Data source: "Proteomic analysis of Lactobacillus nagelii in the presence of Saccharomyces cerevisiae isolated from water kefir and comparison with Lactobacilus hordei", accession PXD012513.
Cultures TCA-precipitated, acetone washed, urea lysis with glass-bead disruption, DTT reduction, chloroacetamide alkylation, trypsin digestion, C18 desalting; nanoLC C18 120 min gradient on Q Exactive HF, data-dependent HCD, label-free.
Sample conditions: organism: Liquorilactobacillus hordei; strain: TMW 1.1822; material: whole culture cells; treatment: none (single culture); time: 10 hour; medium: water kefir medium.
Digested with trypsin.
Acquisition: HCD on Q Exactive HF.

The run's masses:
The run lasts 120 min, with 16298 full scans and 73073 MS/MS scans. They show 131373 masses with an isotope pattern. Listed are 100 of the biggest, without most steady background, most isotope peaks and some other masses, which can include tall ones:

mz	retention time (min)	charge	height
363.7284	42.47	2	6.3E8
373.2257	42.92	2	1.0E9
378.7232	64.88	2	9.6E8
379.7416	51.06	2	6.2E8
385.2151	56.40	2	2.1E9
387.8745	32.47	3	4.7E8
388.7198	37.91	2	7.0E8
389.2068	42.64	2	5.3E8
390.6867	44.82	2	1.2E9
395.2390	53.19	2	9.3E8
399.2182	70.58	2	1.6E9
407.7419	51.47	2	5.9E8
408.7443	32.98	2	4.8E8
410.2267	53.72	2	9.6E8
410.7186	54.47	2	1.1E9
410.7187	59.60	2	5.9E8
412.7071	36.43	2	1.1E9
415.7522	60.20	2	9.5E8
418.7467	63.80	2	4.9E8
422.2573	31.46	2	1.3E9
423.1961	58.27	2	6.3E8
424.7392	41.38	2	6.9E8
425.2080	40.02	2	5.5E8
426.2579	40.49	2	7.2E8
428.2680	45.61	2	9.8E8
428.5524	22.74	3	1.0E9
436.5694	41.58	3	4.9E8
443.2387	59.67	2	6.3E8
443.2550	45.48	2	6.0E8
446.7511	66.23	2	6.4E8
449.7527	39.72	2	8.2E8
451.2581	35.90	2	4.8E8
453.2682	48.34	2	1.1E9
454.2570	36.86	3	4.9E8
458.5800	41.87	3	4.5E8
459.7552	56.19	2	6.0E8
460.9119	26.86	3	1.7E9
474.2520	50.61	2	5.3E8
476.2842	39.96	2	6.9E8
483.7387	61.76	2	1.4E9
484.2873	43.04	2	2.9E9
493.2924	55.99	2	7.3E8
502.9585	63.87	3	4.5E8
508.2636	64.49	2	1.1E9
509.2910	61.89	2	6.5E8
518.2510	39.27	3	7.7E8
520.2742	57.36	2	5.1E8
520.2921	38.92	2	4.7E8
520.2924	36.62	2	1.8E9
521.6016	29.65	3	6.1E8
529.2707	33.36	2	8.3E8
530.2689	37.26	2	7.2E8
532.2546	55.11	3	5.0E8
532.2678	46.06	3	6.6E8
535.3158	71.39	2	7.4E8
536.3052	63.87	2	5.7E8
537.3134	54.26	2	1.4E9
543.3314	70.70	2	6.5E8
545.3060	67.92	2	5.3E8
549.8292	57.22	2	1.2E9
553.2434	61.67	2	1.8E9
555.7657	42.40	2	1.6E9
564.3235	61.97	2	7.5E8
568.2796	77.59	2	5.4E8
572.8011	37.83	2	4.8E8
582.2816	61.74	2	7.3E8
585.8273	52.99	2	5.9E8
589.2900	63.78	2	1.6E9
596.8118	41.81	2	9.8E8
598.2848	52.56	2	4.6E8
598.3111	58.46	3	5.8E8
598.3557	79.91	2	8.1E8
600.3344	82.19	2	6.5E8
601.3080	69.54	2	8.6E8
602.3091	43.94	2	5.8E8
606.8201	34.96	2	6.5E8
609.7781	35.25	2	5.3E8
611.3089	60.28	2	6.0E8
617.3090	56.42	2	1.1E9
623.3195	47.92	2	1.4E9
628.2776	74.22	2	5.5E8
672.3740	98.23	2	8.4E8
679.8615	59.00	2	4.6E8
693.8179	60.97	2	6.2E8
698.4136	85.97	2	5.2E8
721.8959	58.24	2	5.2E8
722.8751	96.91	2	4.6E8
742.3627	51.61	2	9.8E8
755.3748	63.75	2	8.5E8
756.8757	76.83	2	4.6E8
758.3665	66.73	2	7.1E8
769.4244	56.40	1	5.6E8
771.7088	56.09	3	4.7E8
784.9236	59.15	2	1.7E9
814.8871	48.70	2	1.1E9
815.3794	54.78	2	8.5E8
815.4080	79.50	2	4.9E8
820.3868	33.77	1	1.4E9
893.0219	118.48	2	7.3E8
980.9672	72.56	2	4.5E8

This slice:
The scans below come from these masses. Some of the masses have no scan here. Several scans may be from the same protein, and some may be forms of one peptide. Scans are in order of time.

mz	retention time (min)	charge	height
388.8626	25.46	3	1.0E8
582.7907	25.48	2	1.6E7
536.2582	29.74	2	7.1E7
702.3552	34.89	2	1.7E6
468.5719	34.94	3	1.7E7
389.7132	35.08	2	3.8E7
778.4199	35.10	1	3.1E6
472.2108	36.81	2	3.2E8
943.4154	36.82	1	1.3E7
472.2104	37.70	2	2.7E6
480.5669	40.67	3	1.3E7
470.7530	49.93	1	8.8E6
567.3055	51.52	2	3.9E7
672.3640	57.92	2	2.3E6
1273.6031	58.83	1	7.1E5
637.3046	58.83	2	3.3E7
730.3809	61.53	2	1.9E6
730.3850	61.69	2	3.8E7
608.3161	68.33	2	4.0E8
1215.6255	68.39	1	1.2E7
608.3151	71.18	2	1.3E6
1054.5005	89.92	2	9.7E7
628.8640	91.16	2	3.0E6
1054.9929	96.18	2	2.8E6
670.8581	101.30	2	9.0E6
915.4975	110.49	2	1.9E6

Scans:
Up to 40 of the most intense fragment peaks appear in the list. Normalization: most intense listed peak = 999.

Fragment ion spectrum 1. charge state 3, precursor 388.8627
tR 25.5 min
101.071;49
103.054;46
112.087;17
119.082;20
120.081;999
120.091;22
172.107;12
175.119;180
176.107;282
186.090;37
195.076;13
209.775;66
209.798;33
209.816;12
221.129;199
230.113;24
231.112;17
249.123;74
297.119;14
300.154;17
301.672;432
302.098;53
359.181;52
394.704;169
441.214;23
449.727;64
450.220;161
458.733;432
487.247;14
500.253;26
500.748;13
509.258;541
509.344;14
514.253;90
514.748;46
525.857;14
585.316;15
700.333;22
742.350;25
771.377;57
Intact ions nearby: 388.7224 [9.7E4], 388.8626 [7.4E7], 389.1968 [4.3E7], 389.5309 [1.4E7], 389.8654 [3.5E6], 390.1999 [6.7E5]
Peak labels: y1+ +R = 175.119, y5++ = 301.672, y6++ +D = 359.181, y7++ +A = 394.704, y8++ +Q = 458.733, y9++ +T = 509.258, b2+ +FT = 249.123, y5-NH3+ = 585.316, y6-NH3+ = 700.333, y7-NH3+ = 771.377, y8-H2O++ = 449.727, y8-NH3++ = 450.220, y9-H2O++ = 500.253, y9-NH3++ = 500.748, b2-H2O+ = 231.112, a2+ = 221.129, int TQ = 230.113, imm(Q) = 101.071, imm(R-NH3) = 112.087, imm(F) = 120.081
Assignment: FTQADGRVDR [99%]
From: Large ribosomal subunit protein bL31B (rpmE2, A0A3Q8CBD1, Liquorilactobacillus hordei)

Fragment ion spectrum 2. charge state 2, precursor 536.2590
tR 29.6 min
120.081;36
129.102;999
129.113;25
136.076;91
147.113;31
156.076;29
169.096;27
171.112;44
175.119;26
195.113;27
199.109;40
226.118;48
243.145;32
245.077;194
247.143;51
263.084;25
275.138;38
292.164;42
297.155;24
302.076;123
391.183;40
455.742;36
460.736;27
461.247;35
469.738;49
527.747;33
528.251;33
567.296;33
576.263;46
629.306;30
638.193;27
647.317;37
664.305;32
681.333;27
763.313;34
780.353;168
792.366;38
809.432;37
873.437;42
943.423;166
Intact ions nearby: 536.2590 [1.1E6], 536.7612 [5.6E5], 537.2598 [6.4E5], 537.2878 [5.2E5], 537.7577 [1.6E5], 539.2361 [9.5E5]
Peak labels: y2+ +ED = 263.084, y3+ +K = 391.183, y5+ +AN = 576.263, y7+ +GF = 780.353, y8+ +Y = 943.423, b2+ +KY = 292.164, b5+ +GFA = 567.296, b6+ +N = 681.333, b7+ +K = 809.432, b8++ +E = 469.738, y2-H2O+ = 245.077, y7-NH3+ = 763.313, b2-NH3+ = 275.138, b6-NH3+ = 664.305, b8-H2O++ = 460.736, p-NH3++ = 527.747, imm(F) = 120.081, imm(Y) = 136.076, p-NH3++ isotope = 528.251
Assignment: KYGFANKED [99%]
From: Large ribosomal subunit protein bL31B (rpmE2, A0A3Q8CBD1, Liquorilactobacillus hordei)

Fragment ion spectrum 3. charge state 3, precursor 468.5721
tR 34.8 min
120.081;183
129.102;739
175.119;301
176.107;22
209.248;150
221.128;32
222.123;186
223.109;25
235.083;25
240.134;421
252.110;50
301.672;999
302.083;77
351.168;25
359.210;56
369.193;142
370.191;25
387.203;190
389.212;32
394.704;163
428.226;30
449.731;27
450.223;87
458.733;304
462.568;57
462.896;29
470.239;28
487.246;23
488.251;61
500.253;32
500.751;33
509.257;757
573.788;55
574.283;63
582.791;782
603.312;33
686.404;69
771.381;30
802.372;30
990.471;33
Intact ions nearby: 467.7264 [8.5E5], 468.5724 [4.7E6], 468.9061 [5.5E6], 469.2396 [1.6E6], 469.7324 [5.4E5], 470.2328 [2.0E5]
Against scan 1, this peptide measures about 239.13 Da heavier. Recurring here: scan 1's y1+, y5++, y7++, y8++ and y9++. Moved by the same mass: scan 1's b2+ to 488.251 (b4+ here).
Peak labels: y1+ +R = 175.119, y3+ +VD = 389.212, y5++ +GR = 301.672, y7++ +AD = 394.704, y8++ +Q = 458.733, y9++ +T = 509.257, y10++ +F = 582.791, b2+ +(pyro)-QK = 240.134, b3+ +F = 387.203, b4+ +T = 488.251, b7+ +QAD = 802.372, y7-NH3+ = 771.381, y8-H2O++ = 449.731, y8-NH3++ = 450.223, y9-H2O++ = 500.253, y10-H2O++ = 573.788, y10-NH3++ = 574.283, b2-H2O+ = 222.123, b2-NH3+ = 223.109, b3-H2O+ = 369.193, b4-H2O+ = 470.239, a3+ = 359.210, p-H2O+++ = 462.568, p-NH3+++ = 462.896, int DGRV = 428.226, imm(F) = 120.081, y9-H2O++ isotope = 500.751
Assignment: (pyro)-QKFTQADGRVDR [99%]
From: Large ribosomal subunit protein bL31B (rpmE2, A0A3Q8CBD1, Liquorilactobacillus hordei)

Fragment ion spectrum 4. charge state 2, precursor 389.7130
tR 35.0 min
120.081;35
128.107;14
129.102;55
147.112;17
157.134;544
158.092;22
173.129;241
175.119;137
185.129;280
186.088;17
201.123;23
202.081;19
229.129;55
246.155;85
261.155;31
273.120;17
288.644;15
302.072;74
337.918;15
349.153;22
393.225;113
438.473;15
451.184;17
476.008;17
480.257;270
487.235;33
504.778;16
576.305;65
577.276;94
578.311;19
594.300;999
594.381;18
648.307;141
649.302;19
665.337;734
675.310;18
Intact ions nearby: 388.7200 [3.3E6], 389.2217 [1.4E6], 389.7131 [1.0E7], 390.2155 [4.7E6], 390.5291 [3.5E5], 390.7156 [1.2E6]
Peak labels: y1+ +R = 175.119, y2+ +A = 246.155, y3+ +F = 393.225, y4+ +S = 480.257, y5+ +N = 594.300, y6+ +A = 665.337, b2+ +LA = 185.129, y1-NH3+ = 158.092, y2-NH3+ = 229.129, y5-NH3+ = 577.276, y6-NH3+ = 648.307, a2+ = 157.134, int AN = 186.088, int NS = 202.081, int ANS = 273.120, int NSF = 349.153, imm(F) = 120.081
Assignment: LANSFAR [99%]
From: ATP synthase subunit delta (atpH, A0A3S6QPJ5, Liquorilactobacillus hordei)

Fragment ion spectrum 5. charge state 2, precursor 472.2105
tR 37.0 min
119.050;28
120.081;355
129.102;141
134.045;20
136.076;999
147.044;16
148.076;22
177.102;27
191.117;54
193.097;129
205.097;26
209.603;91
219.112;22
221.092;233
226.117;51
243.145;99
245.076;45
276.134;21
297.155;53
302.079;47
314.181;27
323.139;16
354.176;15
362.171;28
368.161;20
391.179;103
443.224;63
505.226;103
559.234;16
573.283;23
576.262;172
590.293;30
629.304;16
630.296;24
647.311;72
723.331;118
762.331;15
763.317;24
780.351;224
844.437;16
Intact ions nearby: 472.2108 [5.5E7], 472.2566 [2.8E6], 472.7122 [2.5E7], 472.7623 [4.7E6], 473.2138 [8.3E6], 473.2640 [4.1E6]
Against scan 2, this peptide measures about 128.10 Da lighter. The peaks in common include scan 2's y3+, y5+ and y7+.
Peak labels: y1+ +D = 134.045, y3+ +KE = 391.179, y4+ +N = 505.226, y5+ +A = 576.262, y6+ +F = 723.331, y6++ = 362.171, y7+ +G = 780.351, b2+ +YG = 221.092, b3+ +F = 368.161, y2-H2O+ = 245.076, y5-NH3+ = 559.234, a2+ = 193.097, int GF-CO = 177.102, int FA-CO = 191.117, int GF = 205.097, int FA = 219.112, int NK = 243.145, int GFA = 276.134, int ANK = 314.181, int ANKE = 443.224, imm(F) = 120.081, imm(Y) = 136.076
Assignment: YGFANKED [99%]
From: Large ribosomal subunit protein bL31B (rpmE2, A0A3Q8CBD1, Liquorilactobacillus hordei)

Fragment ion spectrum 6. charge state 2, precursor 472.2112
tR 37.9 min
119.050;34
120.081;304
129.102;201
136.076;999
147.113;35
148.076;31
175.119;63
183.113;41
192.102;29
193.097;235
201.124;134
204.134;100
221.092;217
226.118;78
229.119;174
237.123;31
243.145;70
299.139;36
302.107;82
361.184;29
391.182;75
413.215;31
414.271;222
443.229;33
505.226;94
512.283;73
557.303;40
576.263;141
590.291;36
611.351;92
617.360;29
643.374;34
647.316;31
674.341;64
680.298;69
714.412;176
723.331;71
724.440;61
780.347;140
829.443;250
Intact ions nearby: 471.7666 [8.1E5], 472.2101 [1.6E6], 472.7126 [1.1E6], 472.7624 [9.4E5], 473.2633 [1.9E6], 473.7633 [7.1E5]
Same precursor as scan 5. Shared peaks include that scan's b2+, y3+, y4+, y5+, y6+ and y7+.
Peak labels: y3+ +KED = 391.182, y4+ +N = 505.226, y5+ +A = 576.263, y6+ +F = 723.331, y7+ +G = 780.347, b2+ +YG = 221.092, a2+ = 193.097, int NK = 243.145, imm(F) = 120.081, imm(Y) = 136.076
Assignment: YGFANKED [99%]
From: Large ribosomal subunit protein bL31B (rpmE2, A0A3Q8CBD1, Liquorilactobacillus hordei)
Probably co-isolated: IDATQPIGK [z=2] - y1+ = 147.113, y2+ = 204.134, b2+ = 229.119, y4+ = 414.271, y6+ = 643.374, y7+ = 714.412, y8+ = 829.443

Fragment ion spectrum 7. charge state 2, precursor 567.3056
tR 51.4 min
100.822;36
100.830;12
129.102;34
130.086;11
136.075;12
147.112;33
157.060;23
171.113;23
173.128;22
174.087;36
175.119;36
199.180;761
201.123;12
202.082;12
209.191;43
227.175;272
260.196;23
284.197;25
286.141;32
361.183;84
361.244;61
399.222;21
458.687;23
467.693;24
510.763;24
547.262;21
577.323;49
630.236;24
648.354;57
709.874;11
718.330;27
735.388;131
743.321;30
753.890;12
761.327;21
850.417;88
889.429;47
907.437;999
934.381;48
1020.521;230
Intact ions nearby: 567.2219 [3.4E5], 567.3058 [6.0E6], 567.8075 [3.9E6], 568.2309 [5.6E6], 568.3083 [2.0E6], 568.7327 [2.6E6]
Peak labels: y1+ +K = 147.112, y2+ +L = 260.196, y3+ +T = 361.244, y5+ +SE = 577.323, y6+ +A = 648.354, y7+ +S = 735.388, y8+ +D = 850.417, y9+ +G = 907.437, y10+ +L = 1020.521, y10++ = 510.763, b2+ +IL = 227.175, b3+ +G = 284.197, b4+ +D = 399.222, y1-H2O+ = 129.102, y1-NH3+ = 130.086, y9-H2O+ = 889.429, a2+ = 199.180, int LG = 171.113, int LGD = 286.141
Assignment: ILGDSASETLK [99%]
From: ATP synthase subunit delta (atpH, A0A3S6QPJ5, Liquorilactobacillus hordei)

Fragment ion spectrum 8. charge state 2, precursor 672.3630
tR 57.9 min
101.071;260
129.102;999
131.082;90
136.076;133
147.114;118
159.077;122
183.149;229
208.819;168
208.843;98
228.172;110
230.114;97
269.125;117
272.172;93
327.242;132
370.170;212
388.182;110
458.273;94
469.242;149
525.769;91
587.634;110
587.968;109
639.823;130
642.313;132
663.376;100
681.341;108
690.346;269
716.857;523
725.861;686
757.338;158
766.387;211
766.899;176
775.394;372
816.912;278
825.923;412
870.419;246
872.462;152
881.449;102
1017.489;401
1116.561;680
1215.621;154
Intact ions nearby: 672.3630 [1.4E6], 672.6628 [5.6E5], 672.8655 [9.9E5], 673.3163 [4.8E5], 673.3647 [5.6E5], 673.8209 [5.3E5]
Peak labels: y1+ +K = 147.114, y6+ = 642.313, y7+ +D = 757.338, y8+ +L = 870.419, y9+ +F = 1017.489, y10+ +V = 1116.561, y11+ +V = 1215.621, b2+ +KV = 228.172, b3+ +V = 327.242, y1-H2O+ = 129.102, y7-H2O++ = 370.170, imm(Y) = 136.076
Assignment: KVVFLDSSTGYK [99%]
From: Large ribosomal subunit protein bL31B (rpmE2, A0A3Q8CBD1, Liquorilactobacillus hordei)

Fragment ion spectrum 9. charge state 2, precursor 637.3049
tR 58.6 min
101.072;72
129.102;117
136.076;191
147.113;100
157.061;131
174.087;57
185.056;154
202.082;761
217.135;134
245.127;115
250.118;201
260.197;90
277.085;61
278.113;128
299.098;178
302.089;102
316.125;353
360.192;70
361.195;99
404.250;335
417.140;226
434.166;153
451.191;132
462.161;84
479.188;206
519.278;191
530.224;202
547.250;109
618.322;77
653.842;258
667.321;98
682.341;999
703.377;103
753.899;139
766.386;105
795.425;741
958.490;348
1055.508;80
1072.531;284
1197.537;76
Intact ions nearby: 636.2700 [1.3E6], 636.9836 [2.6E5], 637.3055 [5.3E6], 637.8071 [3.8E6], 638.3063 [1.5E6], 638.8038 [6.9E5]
Peak labels: y1+ +K = 147.113, y2+ +L = 260.197, y4+ +GS = 404.250, y5+ +D = 519.278, y6+ +Y = 682.341, y7+ +I = 795.425, y8+ +Y = 958.490, y9+ +N = 1072.531, b2+ +SN = 202.082, b3+ +N = 316.125, b4+ +Y = 479.188, y1-H2O+ = 129.102, y9-NH3+ = 1055.508, b2-NH3+ = 185.056, b3-NH3+ = 299.098, b4-NH3+ = 462.161, a2+ = 174.087, a4+ = 451.191, int NY-CO = 250.118, int NY = 278.113, imm(Y) = 136.076
Assignment: SNNYIYDGSLK [99%]
From: ATP synthase subunit delta (atpH, A0A3S6QPJ5, Liquorilactobacillus hordei)

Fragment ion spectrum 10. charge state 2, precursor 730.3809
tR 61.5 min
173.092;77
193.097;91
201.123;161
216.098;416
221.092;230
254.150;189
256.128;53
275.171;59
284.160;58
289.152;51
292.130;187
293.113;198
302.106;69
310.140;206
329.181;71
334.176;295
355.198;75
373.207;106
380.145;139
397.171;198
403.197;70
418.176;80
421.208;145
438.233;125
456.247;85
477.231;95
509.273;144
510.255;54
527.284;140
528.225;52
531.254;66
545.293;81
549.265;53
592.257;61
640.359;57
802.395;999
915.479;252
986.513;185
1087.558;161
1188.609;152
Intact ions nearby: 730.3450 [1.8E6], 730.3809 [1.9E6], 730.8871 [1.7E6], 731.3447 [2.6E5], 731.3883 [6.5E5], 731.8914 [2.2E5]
Peak labels: y2+ +QK = 275.171, y4+ +SD = 477.231, y5+ +D = 592.257, y7+ +PL = 802.395, y8+ +I = 915.479, y9+ +A = 986.513, y10+ +T = 1087.558, y11+ +T = 1188.609, b2+ +AT = 173.092, b4+ +VT = 373.207, b6+ +TA = 545.293, b3-H2O+ = 254.150, b4-H2O+ = 355.198, b5-H2O+ = 456.247, b6-H2O+ = 527.284, b7-H2O+ = 640.359, int TV = 201.123, int PLDSD = 528.225
Assignment: ATVTTAIPLDSDQK [90%]
From: ATP synthase subunit delta (atpH, A0A3S6QPJ5, Liquorilactobacillus hordei)

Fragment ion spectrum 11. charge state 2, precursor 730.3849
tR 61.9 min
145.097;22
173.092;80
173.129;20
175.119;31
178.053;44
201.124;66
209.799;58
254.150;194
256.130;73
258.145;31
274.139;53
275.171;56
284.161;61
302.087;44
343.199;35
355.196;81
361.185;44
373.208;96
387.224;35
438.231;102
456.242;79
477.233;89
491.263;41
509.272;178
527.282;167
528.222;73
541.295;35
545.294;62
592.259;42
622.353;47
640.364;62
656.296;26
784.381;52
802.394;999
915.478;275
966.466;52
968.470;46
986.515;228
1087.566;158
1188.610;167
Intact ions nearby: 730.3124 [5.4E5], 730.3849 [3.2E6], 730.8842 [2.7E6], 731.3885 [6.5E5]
Same precursor as scan 10 and at about the same time. Recurring here: scan 10's y2+, y4+, y5+, y7+, y8+, y9+, y10+ and y11+.
Peak labels: y2+ +QK = 275.171, y4+ +SD = 477.233, y5+ +D = 592.259, y7+ +PL = 802.394, y8+ +I = 915.478, y9+ +A = 986.515, y10+ +T = 1087.566, y11+ +T = 1188.610, b2+ +AT = 173.092, b4+ +VT = 373.208, b6+ +TA = 545.294, y2-NH3+ = 258.145, y7-H2O+ = 784.381, b3-H2O+ = 254.150, b4-H2O+ = 355.196, b5-H2O+ = 456.242, b6-H2O+ = 527.282, b7-H2O+ = 640.364, a2+ = 145.097, int TV-CO = 173.129, int TV = 201.124, int TTA-H2O = 256.130, int TTA = 274.139, int TTAI = 387.224
Assignment: ATVTTAIPLDSDQK [99%]
From: ATP synthase subunit delta (atpH, A0A3S6QPJ5, Liquorilactobacillus hordei)

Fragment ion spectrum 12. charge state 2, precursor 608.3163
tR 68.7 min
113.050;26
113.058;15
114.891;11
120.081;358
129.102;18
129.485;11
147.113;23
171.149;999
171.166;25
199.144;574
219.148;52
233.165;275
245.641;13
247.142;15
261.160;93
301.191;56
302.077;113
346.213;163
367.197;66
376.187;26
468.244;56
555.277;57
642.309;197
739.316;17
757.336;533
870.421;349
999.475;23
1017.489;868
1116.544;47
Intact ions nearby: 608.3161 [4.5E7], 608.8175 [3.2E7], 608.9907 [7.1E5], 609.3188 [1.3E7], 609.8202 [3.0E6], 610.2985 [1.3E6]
Compared with scan 8, this peptide measures about 128.09 Da lighter. Shared peaks include scan 8's y1+, y6+, y7+, y8+ and y9+. Moved by the same mass: scan 8's b3+ to 199.144 (b2+ here).
Peak labels: y1+ +K = 147.113, y3+ +GY = 367.197, y4+ +T = 468.244, y5+ +S = 555.277, y6+ +S = 642.309, y7+ +D = 757.336, y8+ +L = 870.421, y9+ +F = 1017.489, b2+ +VV = 199.144, b3+ +F = 346.213, y1-H2O+ = 129.102, y9-H2O+ = 999.475, a2+ = 171.149, int VF-CO = 219.148, int FL-CO = 233.165, int VF = 247.142, int FL = 261.160, int FLD = 376.187, imm(F) = 120.081
Assignment: VVFLDSSTGYK [99%]
From: Large ribosomal subunit protein bL31B (rpmE2, A0A3Q8CBD1, Liquorilactobacillus hordei)

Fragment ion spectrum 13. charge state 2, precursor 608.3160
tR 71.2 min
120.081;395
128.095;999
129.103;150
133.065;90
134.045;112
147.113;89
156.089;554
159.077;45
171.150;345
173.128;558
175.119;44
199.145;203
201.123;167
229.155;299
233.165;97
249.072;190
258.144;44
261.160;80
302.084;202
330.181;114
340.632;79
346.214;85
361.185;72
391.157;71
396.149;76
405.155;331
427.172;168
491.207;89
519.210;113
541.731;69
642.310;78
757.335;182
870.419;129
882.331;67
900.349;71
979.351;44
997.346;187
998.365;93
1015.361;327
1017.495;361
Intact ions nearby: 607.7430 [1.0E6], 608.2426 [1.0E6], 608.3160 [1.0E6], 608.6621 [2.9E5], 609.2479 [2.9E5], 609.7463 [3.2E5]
Same precursor as scan 12, but 2 min later. The peaks in common include that scan's b2+, b3+, y1+, y6+, y7+, y8+ and y9+.
Peak labels: y1+ +K = 147.113, y6+ = 642.310, y7+ +D = 757.335, y8+ +L = 870.419, y9+ +F = 1017.495, b2+ +VV = 199.145, b3+ +F = 346.214, y1-H2O+ = 129.103, a2+ = 171.150, imm(F) = 120.081
Assignment: VVFLDSSTGYK [99%]
From: Large ribosomal subunit protein bL31B (rpmE2, A0A3Q8CBD1, Liquorilactobacillus hordei)

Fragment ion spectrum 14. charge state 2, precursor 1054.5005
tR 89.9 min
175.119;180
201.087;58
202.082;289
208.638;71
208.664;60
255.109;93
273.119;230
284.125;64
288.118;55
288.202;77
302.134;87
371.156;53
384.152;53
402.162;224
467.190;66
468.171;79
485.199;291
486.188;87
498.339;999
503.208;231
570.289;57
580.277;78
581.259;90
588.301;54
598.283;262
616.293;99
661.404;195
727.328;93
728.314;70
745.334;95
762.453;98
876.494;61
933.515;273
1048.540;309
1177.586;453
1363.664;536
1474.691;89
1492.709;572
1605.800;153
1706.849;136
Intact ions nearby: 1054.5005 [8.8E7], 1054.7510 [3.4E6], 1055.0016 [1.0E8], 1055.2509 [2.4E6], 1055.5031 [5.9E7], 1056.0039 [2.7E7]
Peak labels: y1+ +R = 175.119, y2+ +I = 288.202, y4+ +PL = 498.339, y5+ +Y = 661.404, y6+ +T = 762.453, y7+ +N = 876.494, y8+ +G = 933.515, y9+ +D = 1048.540, y10+ +E = 1177.586, y11+ +W = 1363.664, y12+ +E = 1492.709, y13+ +I = 1605.800, y14+ +T = 1706.849, b2+ +NS = 202.082, b3+ +A = 273.119, b4+ +E = 402.162, b5+ +T = 503.208, b6+ +I = 616.293, b7+ +E = 745.334, y12-H2O+ = 1474.691, b3-H2O+ = 255.109, b4-H2O+ = 384.152, b5-H2O+ = 485.199, b5-NH3+ = 486.188, b6-H2O+ = 598.283, b7-H2O+ = 727.328, b7-NH3+ = 728.314, a6+ = 588.301, int AE = 201.087, int AET-H2O = 284.125, int SAE = 288.118, int AET = 302.134
Assignment: NSAETIEWEDGNTYPLIR [99%]
From: Large ribosomal subunit protein bL31B (rpmE2, A0A3Q8CBD1, Liquorilactobacillus hordei)

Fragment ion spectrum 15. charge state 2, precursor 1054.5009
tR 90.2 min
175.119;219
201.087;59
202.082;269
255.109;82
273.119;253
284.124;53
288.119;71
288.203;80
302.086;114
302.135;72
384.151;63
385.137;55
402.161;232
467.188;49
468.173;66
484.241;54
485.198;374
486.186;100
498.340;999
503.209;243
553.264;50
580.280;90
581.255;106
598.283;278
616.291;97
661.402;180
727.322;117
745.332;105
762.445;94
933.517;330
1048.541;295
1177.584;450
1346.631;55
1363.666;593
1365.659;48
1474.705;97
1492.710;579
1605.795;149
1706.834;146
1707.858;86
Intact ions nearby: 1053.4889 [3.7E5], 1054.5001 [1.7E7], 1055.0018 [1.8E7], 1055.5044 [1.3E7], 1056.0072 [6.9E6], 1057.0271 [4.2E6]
The same precursor as scan 14 and at about the same time. Shared peaks include that scan's y6+, y8+, y9+, y10+, y11+, y12+, y13+ and y14+.
Peak labels: y1+ +R = 175.119, y2+ +I = 288.203, y4+ +PL = 498.340, y5+ +Y = 661.402, y6+ +T = 762.445, y8+ +GN = 933.517, y9+ +D = 1048.541, y10+ +E = 1177.584, y11+ +W = 1363.666, y12+ +E = 1492.710, y13+ +I = 1605.795, y14+ +T = 1706.834, b2+ +NS = 202.082, b3+ +A = 273.119, b4+ +E = 402.161, b5+ +T = 503.209, b6+ +I = 616.291, b7+ +E = 745.332, y11-NH3+ = 1346.631, y12-H2O+ = 1474.705, b3-H2O+ = 255.109, b4-H2O+ = 384.151, b4-NH3+ = 385.137, b5-H2O+ = 485.198, b5-NH3+ = 486.186, b6-H2O+ = 598.283, b7-H2O+ = 727.322, int AE = 201.087, int AET-H2O = 284.124, int SAE = 288.119, int AET = 302.135
Assignment: NSAETIEWEDGNTYPLIR [99%]
From: Large ribosomal subunit protein bL31B (rpmE2, A0A3Q8CBD1, Liquorilactobacillus hordei)

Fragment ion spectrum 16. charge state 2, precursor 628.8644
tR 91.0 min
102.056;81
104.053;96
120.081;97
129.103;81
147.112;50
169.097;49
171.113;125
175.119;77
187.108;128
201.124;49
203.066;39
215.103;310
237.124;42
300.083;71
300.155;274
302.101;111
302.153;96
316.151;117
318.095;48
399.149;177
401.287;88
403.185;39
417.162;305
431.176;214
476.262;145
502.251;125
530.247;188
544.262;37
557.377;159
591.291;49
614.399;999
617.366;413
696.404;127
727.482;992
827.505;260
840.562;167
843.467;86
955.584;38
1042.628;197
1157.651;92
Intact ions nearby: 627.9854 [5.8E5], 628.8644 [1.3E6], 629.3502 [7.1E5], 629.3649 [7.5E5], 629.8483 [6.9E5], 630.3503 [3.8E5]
Peak labels: y1+ +R = 175.119, y3+ +IL = 401.287, y5+ +GV = 557.377, y6+ +G = 614.399, y7+ +I = 727.482, y8+ +I = 840.562, y10+ +SD = 1042.628, y11+ +D = 1157.651, b2+ +VD = 215.103, b4+ +SD = 417.162, b5+ +I = 530.247, b4-H2O+ = 399.149, a2+ = 187.108, a5+ = 502.251, int IG = 171.113, int DS = 203.066, int DSD-H2O = 300.083, int SDI = 316.151, int DSD = 318.095, int DSDI = 431.176
Assignment: VDSDIIGGVILR [99%]
From: ATP synthase subunit delta (atpH, A0A3S6QPJ5, Liquorilactobacillus hordei)

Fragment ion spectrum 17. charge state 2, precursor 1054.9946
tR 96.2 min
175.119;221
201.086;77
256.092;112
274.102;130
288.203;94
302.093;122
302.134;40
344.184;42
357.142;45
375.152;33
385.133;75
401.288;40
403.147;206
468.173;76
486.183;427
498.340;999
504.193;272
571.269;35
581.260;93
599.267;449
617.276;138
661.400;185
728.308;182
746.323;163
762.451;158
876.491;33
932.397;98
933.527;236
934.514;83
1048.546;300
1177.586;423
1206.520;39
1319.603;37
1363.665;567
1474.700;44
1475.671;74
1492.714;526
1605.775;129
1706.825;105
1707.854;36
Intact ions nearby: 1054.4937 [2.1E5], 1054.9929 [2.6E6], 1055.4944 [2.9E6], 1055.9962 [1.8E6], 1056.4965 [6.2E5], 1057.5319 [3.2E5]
Against scan 15, the neutral mass is about 0.99 Da heavier. The peaks in common include scan 15's y6+, y8+, y9+, y10+, y11+, y12+, y13+ and y14+. Moved by the same mass: scan 15's b3+ to 274.102, b4+ to 403.147, b5+ to 504.193, b6+ to 617.276, b7+ to 746.323.
Peak labels: y1+ +R = 175.119, y2+ +I = 288.203, y3+ +L = 401.288, y4+ +P = 498.340, y5+ +Y = 661.400, y6+ +T = 762.451, y7+ +N = 876.491, y8+ +G = 933.527, y9+ +D = 1048.546, y10+ +E = 1177.586, y11+ +W = 1363.665, y12+ +E = 1492.714, y13+ +I = 1605.775, y14+ +T = 1706.825, b3+ +N(deam)SA = 274.102, b4+ +E = 403.147, b5+ +T = 504.193, b6+ +I = 617.276, b7+ +E = 746.323, b8+ +W = 932.397, y12-H2O+ = 1474.700, y12-NH3+ = 1475.671, b3-H2O+ = 256.092, b4-H2O+ = 385.133, b5-H2O+ = 486.183, b6-H2O+ = 599.267, b7-H2O+ = 728.308, a4+ = 375.152, int AE = 201.086, int AET = 302.134, int ETI = 344.184
Assignment: N(deam)SAETIEWEDGNTYPLIR [99%]
From: Large ribosomal subunit protein bL31B (rpmE2, A0A3Q8CBD1, Liquorilactobacillus hordei)

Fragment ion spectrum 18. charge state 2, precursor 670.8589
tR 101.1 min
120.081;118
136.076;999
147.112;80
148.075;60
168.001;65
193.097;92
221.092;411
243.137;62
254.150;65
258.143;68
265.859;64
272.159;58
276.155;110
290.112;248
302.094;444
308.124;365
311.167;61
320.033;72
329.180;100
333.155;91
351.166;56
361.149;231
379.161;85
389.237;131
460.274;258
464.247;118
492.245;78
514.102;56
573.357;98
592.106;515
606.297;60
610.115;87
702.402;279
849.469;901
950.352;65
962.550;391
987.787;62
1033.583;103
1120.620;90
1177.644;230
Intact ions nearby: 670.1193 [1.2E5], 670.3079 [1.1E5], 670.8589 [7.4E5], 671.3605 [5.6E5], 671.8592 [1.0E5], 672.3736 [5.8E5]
Peak labels: y1+ +K = 147.112, y2+ +E = 276.155, y3+ +L = 389.237, y4+ +A = 460.274, y5+ +L = 573.357, y6+ +E = 702.402, y7+ +F = 849.469, y8+ +L = 962.550, y9+ +A = 1033.583, y10+ +S = 1120.620, y11+ +G = 1177.644, b2+ +YG = 221.092, b3+ +S = 308.124, b4+ +A = 379.161, b5+ +L = 492.245, y2-H2O+ = 258.143, b3-H2O+ = 290.112, b4-H2O+ = 361.149, a2+ = 193.097, a4+ = 351.166, a5+ = 464.247, int SAL-H2O = 254.150, int SAL = 272.159, int GSAL = 329.180, imm(F) = 120.081, imm(Y) = 136.076
Assignment: YGSALFELALEK [99%]
From: ATP synthase subunit delta (atpH, A0A3S6QPJ5, Liquorilactobacillus hordei)

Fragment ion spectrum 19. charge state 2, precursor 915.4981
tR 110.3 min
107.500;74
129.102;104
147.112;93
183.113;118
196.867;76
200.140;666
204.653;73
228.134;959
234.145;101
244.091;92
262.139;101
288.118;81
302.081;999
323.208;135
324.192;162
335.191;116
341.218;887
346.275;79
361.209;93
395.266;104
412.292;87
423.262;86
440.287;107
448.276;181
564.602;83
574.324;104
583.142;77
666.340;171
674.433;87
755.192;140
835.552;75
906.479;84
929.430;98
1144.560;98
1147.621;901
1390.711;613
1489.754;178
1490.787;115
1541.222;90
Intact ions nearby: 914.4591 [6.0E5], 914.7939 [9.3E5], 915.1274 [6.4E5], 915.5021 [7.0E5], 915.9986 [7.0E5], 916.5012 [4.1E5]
Peak labels: y1+ +K = 147.112, y2+ +S = 234.145, y3+ +T = 335.191, y4+ +L = 448.276, y6+ +LL = 674.433, y10+ = 1147.621, y12+ +NE = 1390.711, y13+ +V = 1489.754, b2+ +QV = 228.134, b3+ +L = 341.218, b4+ +V = 440.287, y1-H2O+ = 129.102, b3-H2O+ = 323.208, b3-NH3+ = 324.192, b4-NH3+ = 423.262, b6-NH3+ = 666.340, a2+ = 200.140, a4+ = 412.292, p-H2O++ = 906.479, int NE = 244.091
Assignment: QVLVNEPNMMLLLTSK [99%]
From: ATP synthase subunit delta (atpH, A0A3S6QPJ5, Liquorilactobacillus hordei)

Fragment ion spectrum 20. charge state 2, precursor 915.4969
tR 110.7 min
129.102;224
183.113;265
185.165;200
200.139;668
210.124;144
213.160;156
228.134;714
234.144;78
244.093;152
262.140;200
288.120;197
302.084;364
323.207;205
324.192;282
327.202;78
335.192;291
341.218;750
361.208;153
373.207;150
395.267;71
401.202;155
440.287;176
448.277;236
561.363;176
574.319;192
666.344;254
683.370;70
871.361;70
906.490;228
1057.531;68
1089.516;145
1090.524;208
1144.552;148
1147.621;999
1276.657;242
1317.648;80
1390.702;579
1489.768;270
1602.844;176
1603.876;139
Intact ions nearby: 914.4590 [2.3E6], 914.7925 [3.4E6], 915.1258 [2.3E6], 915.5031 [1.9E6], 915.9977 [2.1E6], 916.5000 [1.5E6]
Same precursor as scan 19 and at about the same time. Recurring here: scan 19's b3+, b4+, y2+, y3+, y4+, y10+, y12+ and y13+.
Peak labels: y2+ +SK = 234.144, y3+ +T = 335.192, y4+ +L = 448.277, y5+ +L = 561.363, y10+ = 1147.621, y10++ = 574.319, y11+ +E = 1276.657, y12+ +N = 1390.702, y13+ +V = 1489.768, y14+ +L = 1602.844, b2+ +QV = 228.134, b3+ +L = 341.218, b4+ +V = 440.287, b6+ +NE = 683.370, y1-H2O+ = 129.102, b2-H2O+ = 210.124, b3-H2O+ = 323.207, b3-NH3+ = 324.192, b6-NH3+ = 666.344, a2+ = 200.139, p-H2O++ = 906.490, int VL-CO = 185.165, int VL = 213.160, int NE = 244.093, int LVN = 327.202
Assignment: QVLVNEPNMMLLLTSK [99%]
From: ATP synthase subunit delta (atpH, A0A3S6QPJ5, Liquorilactobacillus hordei)
Probably co-isolated: ATDIKPSGTGESPLANLDDWVNVVDK [z=3] - y2+ = 262.140, b3+ = 288.120, y3+ = 361.208, b4+ = 401.202, y9+ = 1089.516, b12+ = 1144.552

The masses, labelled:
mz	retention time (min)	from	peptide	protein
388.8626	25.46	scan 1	FTQADGRVDR	rpmE2
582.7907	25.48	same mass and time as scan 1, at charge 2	FTQADGRVDR	rpmE2
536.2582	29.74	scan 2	KYGFANKED	rpmE2
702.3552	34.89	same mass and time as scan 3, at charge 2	(pyro)-QKFTQADGRVDR	rpmE2
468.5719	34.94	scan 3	(pyro)-QKFTQADGRVDR	rpmE2
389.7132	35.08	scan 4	LANSFAR	atpH
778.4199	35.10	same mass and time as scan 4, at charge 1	LANSFAR	atpH
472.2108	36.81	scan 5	YGFANKED	rpmE2
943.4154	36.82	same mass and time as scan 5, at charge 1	YGFANKED	rpmE2
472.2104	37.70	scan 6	YGFANKED	rpmE2
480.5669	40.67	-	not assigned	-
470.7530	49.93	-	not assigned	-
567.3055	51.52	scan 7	ILGDSASETLK	atpH
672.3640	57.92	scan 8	KVVFLDSSTGYK	rpmE2
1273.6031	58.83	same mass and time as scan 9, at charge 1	SNNYIYDGSLK	atpH
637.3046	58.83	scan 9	SNNYIYDGSLK	atpH
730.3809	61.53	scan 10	ATVTTAIPLDSDQK	atpH
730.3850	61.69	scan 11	ATVTTAIPLDSDQK	atpH
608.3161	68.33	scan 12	VVFLDSSTGYK	rpmE2
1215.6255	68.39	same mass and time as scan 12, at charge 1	VVFLDSSTGYK	rpmE2
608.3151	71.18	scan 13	VVFLDSSTGYK	rpmE2
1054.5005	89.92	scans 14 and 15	NSAETIEWEDGNTYPLIR	rpmE2
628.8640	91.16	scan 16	VDSDIIGGVILR	atpH
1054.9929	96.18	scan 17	N(deam)SAETIEWEDGNTYPLIR	rpmE2
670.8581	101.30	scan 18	YGSALFELALEK	atpH
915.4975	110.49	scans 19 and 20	QVLVNEPNMMLLLTSK	atpH

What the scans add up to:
- Scans 1, 2, 3, 5, 6, 8, 12, 13, 14, 15 and 17: 7 peptides of Large ribosomal subunit protein bL31B (rpmE2, A0A3Q8CBD1, Liquorilactobacillus hordei). These scans cover residues 11-22, 30-47, 62-73 and 77-85 of its 85 residues.
- Scans 4, 7, 9, 10, 11, 16, 18, 19 and 20: 7 peptides of ATP synthase subunit delta (atpH, A0A3S6QPJ5, Liquorilactobacillus hordei). These scans cover residues 12-23, 38-53, 66-76, 111-124, 127-133 and 146-168 of its 180 residues.